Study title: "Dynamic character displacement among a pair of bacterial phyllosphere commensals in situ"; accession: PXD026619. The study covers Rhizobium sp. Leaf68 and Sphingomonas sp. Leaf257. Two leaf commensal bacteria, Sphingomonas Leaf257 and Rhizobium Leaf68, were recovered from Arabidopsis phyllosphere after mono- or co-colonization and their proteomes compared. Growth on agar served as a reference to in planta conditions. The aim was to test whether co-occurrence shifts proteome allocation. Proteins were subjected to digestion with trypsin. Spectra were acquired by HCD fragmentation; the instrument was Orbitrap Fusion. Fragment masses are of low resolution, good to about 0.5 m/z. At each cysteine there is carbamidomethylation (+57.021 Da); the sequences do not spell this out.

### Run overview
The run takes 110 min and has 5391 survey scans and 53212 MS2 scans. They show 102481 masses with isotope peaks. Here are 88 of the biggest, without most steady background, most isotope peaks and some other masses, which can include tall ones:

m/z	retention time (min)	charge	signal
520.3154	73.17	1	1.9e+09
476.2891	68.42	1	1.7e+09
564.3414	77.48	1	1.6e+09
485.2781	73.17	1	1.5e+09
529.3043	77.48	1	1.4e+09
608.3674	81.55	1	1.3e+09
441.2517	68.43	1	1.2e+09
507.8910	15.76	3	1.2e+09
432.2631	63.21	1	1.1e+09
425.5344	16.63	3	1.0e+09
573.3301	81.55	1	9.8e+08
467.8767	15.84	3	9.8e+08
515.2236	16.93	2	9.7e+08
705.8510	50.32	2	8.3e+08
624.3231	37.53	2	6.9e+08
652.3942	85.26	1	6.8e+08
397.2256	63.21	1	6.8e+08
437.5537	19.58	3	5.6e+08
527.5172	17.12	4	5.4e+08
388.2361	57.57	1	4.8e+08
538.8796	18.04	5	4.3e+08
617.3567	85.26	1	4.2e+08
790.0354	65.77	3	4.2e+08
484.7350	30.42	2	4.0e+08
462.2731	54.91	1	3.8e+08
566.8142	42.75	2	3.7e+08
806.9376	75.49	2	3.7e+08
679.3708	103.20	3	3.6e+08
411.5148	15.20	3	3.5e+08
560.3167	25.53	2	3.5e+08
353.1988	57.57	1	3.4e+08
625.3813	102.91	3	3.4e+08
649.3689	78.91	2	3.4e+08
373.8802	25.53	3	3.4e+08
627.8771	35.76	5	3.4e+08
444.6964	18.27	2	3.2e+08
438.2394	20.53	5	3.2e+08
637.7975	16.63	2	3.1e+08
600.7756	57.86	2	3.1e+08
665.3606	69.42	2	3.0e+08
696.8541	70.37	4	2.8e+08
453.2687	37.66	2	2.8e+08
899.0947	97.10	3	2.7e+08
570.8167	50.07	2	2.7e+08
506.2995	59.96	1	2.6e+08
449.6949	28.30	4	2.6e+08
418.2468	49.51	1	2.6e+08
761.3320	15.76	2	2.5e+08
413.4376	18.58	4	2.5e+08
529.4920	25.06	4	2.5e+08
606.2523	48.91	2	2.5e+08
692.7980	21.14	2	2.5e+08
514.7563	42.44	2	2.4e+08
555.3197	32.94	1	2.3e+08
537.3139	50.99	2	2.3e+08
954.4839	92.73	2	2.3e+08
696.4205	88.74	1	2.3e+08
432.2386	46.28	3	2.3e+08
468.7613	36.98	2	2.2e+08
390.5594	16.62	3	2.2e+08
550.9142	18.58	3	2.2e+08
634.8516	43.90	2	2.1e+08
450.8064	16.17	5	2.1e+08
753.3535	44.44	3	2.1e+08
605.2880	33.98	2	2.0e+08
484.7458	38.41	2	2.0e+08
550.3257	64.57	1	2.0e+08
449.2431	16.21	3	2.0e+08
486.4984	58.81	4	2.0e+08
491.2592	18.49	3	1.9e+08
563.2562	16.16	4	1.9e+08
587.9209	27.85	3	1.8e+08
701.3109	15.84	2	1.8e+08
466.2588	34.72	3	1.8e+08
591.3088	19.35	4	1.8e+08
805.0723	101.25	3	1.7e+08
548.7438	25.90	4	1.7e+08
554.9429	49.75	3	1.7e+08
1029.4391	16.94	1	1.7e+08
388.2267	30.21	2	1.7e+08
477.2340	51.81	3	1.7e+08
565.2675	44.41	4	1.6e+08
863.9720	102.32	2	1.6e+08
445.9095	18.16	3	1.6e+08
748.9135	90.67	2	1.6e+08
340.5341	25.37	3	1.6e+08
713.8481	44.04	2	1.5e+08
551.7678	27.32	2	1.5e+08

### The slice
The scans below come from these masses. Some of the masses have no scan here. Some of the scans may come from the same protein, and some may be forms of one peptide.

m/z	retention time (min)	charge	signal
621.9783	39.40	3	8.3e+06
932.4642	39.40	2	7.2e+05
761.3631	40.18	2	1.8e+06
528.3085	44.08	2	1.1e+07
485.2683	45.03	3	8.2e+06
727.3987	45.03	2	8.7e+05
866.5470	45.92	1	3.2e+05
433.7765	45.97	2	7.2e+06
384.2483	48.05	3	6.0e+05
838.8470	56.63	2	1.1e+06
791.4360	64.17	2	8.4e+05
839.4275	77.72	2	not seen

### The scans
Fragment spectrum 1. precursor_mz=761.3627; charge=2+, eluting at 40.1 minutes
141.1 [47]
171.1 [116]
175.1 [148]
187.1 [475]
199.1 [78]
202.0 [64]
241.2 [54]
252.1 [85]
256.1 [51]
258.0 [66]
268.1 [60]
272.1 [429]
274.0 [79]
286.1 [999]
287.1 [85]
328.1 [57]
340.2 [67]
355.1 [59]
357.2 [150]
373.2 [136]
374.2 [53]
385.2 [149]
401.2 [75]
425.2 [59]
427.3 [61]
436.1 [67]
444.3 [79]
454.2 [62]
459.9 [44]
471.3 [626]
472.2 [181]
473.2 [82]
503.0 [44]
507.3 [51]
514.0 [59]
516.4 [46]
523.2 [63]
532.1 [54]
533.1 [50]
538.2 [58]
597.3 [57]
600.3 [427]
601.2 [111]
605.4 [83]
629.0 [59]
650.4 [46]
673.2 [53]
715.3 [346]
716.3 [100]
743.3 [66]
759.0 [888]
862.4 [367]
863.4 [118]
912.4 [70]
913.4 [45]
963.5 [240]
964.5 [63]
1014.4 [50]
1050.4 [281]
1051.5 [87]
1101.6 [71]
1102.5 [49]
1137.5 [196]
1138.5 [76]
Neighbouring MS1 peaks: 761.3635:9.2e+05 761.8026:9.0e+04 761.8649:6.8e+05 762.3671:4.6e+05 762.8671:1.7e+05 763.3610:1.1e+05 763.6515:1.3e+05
Fragment assignments:
175.1  y1 +R
374.2  y3 +AQ
471.3  y4 +P
600.3  y5 +E
715.3  y6 +D
862.4  y7 +F
963.5  y8 +T
1050.4  y9 +S
1137.5  y10 +S
187.1  b2 +GE
286.1  b3 +V
385.2  b4 +V
472.2  b5 +S
1051.5  b10
268.1  b3-H2O
444.3  a5
357.2  y3-NH3 or a4
601.2  y5 M+1
716.3  y6 M+1
863.4  y7 M+1
964.5  y8 M+1
1138.5  y10 M+1
Candidate: GEVVSSTFDEPAQR (99%)
Source protein: Transcription termination factor Rho (rho, A0A147IUQ9, Sphingomonas sanguinis)

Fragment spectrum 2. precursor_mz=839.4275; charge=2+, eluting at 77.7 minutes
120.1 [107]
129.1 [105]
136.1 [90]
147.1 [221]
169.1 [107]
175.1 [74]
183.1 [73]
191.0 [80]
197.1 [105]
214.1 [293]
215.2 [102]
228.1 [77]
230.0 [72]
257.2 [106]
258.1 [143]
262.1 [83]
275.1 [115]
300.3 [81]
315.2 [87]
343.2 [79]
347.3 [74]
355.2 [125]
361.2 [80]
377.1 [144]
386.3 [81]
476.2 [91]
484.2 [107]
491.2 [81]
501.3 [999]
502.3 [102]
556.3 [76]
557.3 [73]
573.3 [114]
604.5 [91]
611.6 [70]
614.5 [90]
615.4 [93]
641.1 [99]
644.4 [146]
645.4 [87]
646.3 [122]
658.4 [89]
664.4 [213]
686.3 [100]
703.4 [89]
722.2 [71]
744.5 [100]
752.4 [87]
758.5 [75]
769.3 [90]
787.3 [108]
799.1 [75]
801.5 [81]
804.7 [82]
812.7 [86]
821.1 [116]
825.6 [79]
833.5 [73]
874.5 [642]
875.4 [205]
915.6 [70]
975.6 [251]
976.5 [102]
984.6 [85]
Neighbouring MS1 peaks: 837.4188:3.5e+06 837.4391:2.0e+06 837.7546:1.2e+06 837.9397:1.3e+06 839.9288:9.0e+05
Fragment assignments:
147.1  y1 +K
275.1  y2 +Q
501.3  y4 +PE
664.4  y5 +Y
874.5  y7 +PL
975.6  y8 +T
214.1  b2 +VN
361.2  b3 +F
476.2  b4 +D
703.4  b6 +NL
129.1  y1-H2O
257.2  y2-H2O
258.1  y2-NH3
386.3  y3-H2O
484.2  y4-NH3
646.3  y5-H2O
197.1  b2-NH3
343.2  b3-H2O
573.3  b5-NH3
686.3  b6-NH3
787.3  b7-NH3
120.1  Imm-F
136.1  Imm-Y
502.3  y4 M+1
875.4  y7 M+1
976.5  y8 M+1
Candidate: VNFDNLTPLYPEQK (99%)
Source protein: Transcription termination factor Rho (rho, A0A147IUQ9, Sphingomonas sanguinis)

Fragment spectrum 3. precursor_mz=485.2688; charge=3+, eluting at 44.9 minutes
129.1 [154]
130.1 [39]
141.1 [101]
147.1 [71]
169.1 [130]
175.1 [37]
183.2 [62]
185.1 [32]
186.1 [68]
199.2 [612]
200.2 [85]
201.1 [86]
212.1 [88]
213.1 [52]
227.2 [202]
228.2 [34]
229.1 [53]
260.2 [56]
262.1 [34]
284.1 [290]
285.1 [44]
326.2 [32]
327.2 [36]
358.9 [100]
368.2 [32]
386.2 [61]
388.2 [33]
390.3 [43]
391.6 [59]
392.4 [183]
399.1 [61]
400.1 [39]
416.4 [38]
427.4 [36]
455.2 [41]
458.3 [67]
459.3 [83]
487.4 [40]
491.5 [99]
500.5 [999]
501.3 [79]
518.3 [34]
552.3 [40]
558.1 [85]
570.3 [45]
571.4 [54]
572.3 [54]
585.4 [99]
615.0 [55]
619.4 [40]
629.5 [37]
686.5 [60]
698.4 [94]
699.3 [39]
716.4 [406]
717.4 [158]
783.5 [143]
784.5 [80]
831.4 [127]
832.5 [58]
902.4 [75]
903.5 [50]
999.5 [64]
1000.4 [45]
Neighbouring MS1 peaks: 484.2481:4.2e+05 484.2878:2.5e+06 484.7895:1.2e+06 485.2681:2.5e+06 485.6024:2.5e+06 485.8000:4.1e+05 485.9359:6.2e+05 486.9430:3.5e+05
Fragment assignments:
147.1  y1 +K
262.1  y2 +D
390.3  y3 +K
518.3  y4 +Q
619.4  y5 +T
716.4  y6 +P
358.9  y6 2+
831.4  y7 +D
416.4  y7 2+
902.4  y8 +A
999.5  y9 +P
500.5  y9 2+
558.1  y10 2+ +D
227.2  b2 +LI
455.2  b4 +LD
552.3  b5 +P
129.1  y1-H2O
698.4  y6-H2O
491.5  y9-H2O 2+
199.2  a2
717.4  y6 M+1
832.5  y7 M+1
903.5  y8 M+1
1000.4  y9 M+1
Candidate: LILDPADPTQKDK (99%)
Source protein: Transcription termination factor Rho (rho, A0A147IUQ9, Sphingomonas sanguinis)

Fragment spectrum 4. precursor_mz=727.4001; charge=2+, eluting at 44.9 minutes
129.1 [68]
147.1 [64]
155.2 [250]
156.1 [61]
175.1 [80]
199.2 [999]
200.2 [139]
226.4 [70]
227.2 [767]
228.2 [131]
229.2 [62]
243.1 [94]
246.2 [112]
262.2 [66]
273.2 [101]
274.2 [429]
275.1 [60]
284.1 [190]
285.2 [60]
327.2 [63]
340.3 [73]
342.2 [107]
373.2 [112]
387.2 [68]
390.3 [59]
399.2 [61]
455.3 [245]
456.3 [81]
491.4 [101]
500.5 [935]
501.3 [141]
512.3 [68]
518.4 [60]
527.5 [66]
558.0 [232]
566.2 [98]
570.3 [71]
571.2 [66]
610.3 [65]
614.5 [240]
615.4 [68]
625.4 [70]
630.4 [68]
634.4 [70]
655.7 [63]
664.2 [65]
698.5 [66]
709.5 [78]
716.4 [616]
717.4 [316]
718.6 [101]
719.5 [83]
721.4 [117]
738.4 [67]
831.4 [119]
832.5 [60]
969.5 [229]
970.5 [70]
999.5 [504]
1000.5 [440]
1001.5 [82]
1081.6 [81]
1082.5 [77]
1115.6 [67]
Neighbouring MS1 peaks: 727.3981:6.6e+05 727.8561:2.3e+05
Same neutral mass as scan 3, in a different charge state and at about the same time. The peaks in common include that scan's y2, y3, y4, y6, y7, y9, y9 2+ and y10 2+.
Fragment assignments:
147.1  y1 +K
262.2  y2 +D
390.3  y3 +K
518.4  y4 +Q
716.4  y6 +PT
831.4  y7 +D
999.5  y9 +PA
500.5  y9 2+
558.0  y10 2+ +D
614.5  y11 2+ +L
227.2  b2 +LI
340.3  b3 +L
455.3  b4 +D
738.4  b7 +PAD
129.1  y1-H2O
373.2  y3-NH3
698.5  y6-H2O
491.4  y9-H2O 2+
199.2  a2
718.6  p-H2O 2+
456.3  b4 M+1
717.4  y6 M+1
832.5  y7 M+1
Candidate: LILDPADPTQKDK (99%)
Source protein: Transcription termination factor Rho (rho, A0A147IUQ9, Sphingomonas sanguinis)

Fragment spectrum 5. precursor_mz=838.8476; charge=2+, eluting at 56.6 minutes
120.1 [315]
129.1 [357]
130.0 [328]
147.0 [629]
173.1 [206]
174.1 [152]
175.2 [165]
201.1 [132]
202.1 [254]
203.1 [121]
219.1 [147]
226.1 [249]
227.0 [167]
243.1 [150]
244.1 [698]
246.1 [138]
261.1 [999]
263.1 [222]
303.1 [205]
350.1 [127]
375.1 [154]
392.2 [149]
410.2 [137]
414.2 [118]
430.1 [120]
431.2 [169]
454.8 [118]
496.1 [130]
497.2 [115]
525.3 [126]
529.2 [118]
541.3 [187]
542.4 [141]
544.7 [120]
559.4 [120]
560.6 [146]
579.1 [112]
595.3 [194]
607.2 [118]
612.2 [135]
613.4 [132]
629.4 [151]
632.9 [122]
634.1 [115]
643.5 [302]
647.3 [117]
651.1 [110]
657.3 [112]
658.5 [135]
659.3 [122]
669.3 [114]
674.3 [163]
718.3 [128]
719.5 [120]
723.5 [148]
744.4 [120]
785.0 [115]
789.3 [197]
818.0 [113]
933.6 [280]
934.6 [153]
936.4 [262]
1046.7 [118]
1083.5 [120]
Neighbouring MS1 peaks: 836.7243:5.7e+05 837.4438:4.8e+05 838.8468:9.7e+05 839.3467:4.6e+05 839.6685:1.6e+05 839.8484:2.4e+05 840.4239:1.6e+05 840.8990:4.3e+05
Fragment assignments:
147.0  y1 +Q
261.1  y2 +N
392.2  y3 +M
202.1  b2 +NS
431.2  b4 +KT
674.3  b6 +NE
789.3  b7 +D
936.4  b8 +F
1083.5  b9 +F
643.5  b11 2+ +DS
129.1  y1-H2O
243.1  y2-H2O
244.1  y2-NH3
375.1  y3-NH3
414.2  b4-NH3
657.3  b6-NH3
120.1  Imm-F
Candidate: NSKTNEDFFDSMNQ (98%)
Source protein: Transcription termination factor Rho (rho, A0A147IUQ9, Sphingomonas sanguinis)

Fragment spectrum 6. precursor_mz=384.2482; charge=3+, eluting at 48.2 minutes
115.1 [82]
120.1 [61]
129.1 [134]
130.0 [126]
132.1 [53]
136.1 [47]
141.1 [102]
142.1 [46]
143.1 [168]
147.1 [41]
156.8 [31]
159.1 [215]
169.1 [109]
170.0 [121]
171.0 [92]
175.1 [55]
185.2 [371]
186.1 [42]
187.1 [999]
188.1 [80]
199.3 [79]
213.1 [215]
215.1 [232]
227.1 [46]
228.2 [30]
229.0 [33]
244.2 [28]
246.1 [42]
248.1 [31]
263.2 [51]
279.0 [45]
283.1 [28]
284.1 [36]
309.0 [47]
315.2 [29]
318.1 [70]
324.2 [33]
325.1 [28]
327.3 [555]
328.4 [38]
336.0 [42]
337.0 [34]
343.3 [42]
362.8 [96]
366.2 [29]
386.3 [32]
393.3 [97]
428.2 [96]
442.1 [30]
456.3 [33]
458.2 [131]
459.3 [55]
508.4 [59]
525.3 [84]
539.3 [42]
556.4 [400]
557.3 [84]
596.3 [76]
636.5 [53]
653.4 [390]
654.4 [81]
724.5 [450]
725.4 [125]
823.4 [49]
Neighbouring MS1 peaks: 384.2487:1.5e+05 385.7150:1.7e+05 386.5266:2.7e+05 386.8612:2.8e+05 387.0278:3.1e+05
Fragment assignments:
147.1  y1 +K
556.4  y5
653.4  y6 +P
327.3  y6 2+
724.5  y7 +A
362.8  y7 2+
823.4  y8 +V
525.3  y10 2+ +LI
215.1  b2 +TL
129.1  y1-H2O
187.1  a2
557.3  y5 M+1
654.4  y6 M+1
725.4  y7 M+1
Candidate: TLIVAPPRVGK (99%)
Source protein: Transcription termination factor Rho (rho, A0A147IUQ9, Sphingomonas sanguinis)

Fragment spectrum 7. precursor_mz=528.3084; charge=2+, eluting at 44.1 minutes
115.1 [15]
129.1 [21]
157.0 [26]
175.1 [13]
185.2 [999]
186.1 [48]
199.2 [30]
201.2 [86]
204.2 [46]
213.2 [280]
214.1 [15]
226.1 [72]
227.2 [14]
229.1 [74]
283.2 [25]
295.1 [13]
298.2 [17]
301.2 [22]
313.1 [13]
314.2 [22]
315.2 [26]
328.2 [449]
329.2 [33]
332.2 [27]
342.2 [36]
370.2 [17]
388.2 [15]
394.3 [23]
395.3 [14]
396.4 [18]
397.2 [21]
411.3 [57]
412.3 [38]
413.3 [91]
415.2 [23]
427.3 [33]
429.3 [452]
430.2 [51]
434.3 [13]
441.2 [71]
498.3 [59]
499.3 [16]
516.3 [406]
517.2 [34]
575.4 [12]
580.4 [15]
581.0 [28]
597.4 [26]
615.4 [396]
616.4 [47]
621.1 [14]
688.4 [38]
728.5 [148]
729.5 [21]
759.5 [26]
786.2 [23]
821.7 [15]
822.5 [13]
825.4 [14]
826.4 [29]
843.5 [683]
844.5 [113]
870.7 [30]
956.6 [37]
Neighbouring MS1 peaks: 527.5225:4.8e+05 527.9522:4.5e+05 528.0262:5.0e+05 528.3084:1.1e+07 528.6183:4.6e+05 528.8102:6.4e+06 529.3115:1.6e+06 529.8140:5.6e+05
Fragment assignments:
204.2  y2 +GK
332.2  y3 +Q
429.3  y4 +P
516.3  y5 +S
615.4  y6 +V
728.5  y7 +I
843.5  y8 +D
956.6  y9 +I
213.2  b2 +VI
328.2  b3 +D
441.2  b4 +I
129.1  y1-H2O
314.2  y3-H2O
315.2  y3-NH3
411.3  y4-H2O
498.3  y5-H2O
597.4  y6-H2O
826.4  y8-NH3
185.2  a2
413.3  a4
430.2  y4 M+1
517.2  y5 M+1
616.4  y6 M+1
729.5  y7 M+1
844.5  y8 M+1
Candidate: VIDIVSPQGK (99%)
Source protein: Transcription termination factor Rho (rho, A0A147IUQ9, Sphingomonas sanguinis)

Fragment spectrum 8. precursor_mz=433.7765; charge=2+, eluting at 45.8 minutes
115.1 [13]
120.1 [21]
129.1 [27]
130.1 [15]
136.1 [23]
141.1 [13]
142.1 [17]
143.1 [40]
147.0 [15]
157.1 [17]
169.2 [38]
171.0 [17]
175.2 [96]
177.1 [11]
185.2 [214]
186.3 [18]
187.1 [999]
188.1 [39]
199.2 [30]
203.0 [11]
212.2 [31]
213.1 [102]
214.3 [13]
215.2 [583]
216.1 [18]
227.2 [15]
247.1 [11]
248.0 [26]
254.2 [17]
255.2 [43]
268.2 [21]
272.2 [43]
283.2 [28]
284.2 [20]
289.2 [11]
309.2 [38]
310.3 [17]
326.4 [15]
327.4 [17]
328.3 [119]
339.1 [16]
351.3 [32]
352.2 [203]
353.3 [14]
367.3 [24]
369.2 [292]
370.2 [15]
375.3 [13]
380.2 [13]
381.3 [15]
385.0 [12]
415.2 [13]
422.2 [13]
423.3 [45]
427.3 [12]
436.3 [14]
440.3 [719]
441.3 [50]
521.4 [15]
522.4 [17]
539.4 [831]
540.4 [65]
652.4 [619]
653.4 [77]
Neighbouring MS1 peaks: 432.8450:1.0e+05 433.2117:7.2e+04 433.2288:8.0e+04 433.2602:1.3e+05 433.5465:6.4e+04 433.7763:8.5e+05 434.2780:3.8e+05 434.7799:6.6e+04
Compared with scan 6, the neutral mass is about 284.18 Da lighter. Recurring here: scan 6's b2. Shifted by that mass: that scan's y5 to 272.2 (y2 here), y6 to 369.2 (y3 here), y7 to 440.3 (y4 here), y8 to 539.4 (y5 here).
Fragment assignments:
175.2  y1 +R
272.2  y2 +P
369.2  y3 +P
440.3  y4 +A
539.4  y5 +V
652.4  y6 +I
215.2  b2 +TL
328.3  b3 +I
255.2  y2-NH3
351.3  y3-H2O
352.2  y3-NH3
423.3  y4-NH3
187.1  a2
353.3  y3-NH3 M+1
370.2  y3 M+1
441.3  y4 M+1
540.4  y5 M+1
653.4  y6 M+1
Candidate: TLIVAPPR (99%)
Source protein: Transcription termination factor Rho (rho, A0A147IUQ9, Sphingomonas sanguinis)

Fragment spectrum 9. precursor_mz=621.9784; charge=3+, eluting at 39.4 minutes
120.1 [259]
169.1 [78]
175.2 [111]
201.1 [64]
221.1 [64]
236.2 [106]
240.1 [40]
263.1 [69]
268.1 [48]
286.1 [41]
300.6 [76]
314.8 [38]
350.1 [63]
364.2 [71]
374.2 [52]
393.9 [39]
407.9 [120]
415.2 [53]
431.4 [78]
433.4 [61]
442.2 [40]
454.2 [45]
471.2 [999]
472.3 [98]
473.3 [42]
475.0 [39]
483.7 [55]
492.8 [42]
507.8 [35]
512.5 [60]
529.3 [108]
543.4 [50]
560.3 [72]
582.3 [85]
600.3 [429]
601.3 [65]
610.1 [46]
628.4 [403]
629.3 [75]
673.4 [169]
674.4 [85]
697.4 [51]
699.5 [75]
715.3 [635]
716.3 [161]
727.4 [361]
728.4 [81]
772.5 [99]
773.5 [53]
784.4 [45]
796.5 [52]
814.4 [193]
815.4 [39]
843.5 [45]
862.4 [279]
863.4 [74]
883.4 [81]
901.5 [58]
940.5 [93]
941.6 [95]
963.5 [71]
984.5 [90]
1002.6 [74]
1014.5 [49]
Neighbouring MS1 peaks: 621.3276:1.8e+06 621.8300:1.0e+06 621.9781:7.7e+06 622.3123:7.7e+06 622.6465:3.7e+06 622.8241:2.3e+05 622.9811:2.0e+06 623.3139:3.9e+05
Against scan 1, the neutral mass is about 342.20 Da heavier. Shared peaks include that scan's y1, y3, y4, y5, y6, y7 and y8. Moved by the same mass: scan 1's b2 to 529.3 (b5 here), b3 to 628.4 (b6 here), b4 to 727.4 (b7 here), b5 to 814.4 (b8 here).
Fragment assignments:
175.2  y1 +R
374.2  y3 +AQ
471.2  y4 +P
236.2  y4 2+
600.3  y5 +E
300.6  y5 2+
715.3  y6 +D
862.4  y7 +F
963.5  y8 +T
529.3  b5
628.4  b6 +V
314.8  b6 2+
727.4  b7 +V
364.2  b7 2+
814.4  b8 +S
407.9  b8 2+
901.5  b9 +S
1002.6  b10 +T
286.1  y2-NH3
454.2  y4-NH3
582.3  y5-H2O
169.1  b2-H2O
796.5  b8-H2O
883.4  b9-H2O
984.5  b10-H2O
772.5  b15-H2O 2+
699.5  a7
120.1  Imm-F
472.3  y4 M+1
601.3  y5 M+1
629.3  b6 M+1
716.3  y6 M+1
728.4  b7 M+1
815.4  b8 M+1
863.4  y7 M+1
Candidate: SVRGEVVSSTFDEPAQR (99%)
Source protein: Transcription termination factor Rho (rho, A0A147IUQ9, Sphingomonas sanguinis)

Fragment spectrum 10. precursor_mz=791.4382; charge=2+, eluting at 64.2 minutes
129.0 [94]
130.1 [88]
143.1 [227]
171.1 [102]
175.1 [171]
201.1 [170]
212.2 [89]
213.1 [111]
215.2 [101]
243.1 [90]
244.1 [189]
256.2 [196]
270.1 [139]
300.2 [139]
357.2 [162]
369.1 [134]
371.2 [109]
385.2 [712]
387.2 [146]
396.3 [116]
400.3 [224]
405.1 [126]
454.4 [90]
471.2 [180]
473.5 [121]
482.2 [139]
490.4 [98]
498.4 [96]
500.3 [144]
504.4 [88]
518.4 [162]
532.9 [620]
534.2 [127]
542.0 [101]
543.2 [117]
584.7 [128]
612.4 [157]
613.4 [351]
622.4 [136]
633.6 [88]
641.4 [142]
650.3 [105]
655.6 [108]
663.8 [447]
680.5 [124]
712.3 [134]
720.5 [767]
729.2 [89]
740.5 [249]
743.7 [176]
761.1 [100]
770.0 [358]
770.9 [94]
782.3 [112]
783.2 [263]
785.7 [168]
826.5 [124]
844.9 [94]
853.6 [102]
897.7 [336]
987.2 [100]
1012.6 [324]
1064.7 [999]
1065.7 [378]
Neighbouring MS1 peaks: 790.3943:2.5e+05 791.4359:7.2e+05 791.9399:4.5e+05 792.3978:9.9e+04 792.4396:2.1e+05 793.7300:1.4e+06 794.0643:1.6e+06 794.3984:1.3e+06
Fragment assignments:
244.1  y2 +PK
400.3  y3 +R
641.4  y5 +LQ
712.3  y6 +A
826.5  y7 +N
897.7  y8 +A
1012.6  y9 +D
613.4  y12 2+ +GGV
663.8  y13 2+ +T
720.5  y14 2+ +L
143.1  b1 +[+43.0058]-V
256.2  b2 +L
357.2  b3 +T
471.2  b5 +GG
396.3  b4-H2O
Candidate: [+43.0058]-VLTGGVDANALQRPK (85%)
Source protein: Transcription termination factor Rho (rho, A0A147IUQ9, Sphingomonas sanguinis)

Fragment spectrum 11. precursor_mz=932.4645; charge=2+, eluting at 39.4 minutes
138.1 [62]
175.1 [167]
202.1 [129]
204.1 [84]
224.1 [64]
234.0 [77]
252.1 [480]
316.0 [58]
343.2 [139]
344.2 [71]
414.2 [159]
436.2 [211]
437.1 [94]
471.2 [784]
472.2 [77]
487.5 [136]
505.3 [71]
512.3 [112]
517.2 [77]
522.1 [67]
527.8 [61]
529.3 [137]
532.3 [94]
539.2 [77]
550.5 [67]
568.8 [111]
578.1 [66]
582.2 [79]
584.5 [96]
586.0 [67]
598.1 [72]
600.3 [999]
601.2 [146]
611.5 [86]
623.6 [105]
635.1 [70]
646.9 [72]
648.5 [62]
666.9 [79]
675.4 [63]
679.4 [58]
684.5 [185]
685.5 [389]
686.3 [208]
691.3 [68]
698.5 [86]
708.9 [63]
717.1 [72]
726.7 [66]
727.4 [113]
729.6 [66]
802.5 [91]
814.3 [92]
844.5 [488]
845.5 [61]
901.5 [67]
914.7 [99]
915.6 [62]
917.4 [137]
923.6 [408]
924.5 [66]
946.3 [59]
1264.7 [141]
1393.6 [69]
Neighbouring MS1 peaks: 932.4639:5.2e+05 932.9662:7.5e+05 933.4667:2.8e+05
Same neutral mass as scan 9, in a different charge state and at about the same time. Recurring here: that scan's b5, b7, b8, b9, y1, y4 and y5.
Fragment assignments:
175.1  y1 +R
471.2  y4 +PAQ
600.3  y5 +E
343.2  b3 +SVR
529.3  b5 +GE
727.4  b7 +VV
814.3  b8 +S
901.5  b9 +S
1264.7  b12 +TFD
1393.6  b13 +E
844.5  y7-H2O
512.3  b5-NH3
923.6  p-H2O 2+
472.2  y4 M+1
601.2  y5 M+1
845.5  y7-H2O M+1
Candidate: SVRGEVVSSTFDEPAQR (99%)
Source protein: Transcription termination factor Rho (rho, A0A147IUQ9, Sphingomonas sanguinis)

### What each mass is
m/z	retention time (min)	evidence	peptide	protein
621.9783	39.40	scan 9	SVRGEVVSSTFDEPAQR	rho
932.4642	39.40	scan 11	SVRGEVVSSTFDEPAQR	rho
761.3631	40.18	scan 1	GEVVSSTFDEPAQR	rho
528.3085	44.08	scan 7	VIDIVSPQGK	rho
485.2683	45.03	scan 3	LILDPADPTQKDK	rho
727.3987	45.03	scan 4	LILDPADPTQKDK	rho
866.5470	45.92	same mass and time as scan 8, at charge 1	TLIVAPPR	rho
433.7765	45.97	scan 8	TLIVAPPR	rho
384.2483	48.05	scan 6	TLIVAPPRVGK	rho
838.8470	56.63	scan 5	NSKTNEDFFDSMNQ	rho
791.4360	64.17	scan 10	[+43.0058]-VLTGGVDANALQRPK	rho
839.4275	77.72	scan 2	VNFDNLTPLYPEQK	rho

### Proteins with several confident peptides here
- Scans 1, 2, 3, 4, 5, 6, 7, 8, 9, 10 and 11: 9 peptides of Transcription termination factor Rho (rho, A0A147IUQ9, Sphingomonas sanguinis). These scans cover residues 131-157, 161-170, 174-184, 222-238, 284-298 and 405-418 of its 418 residues.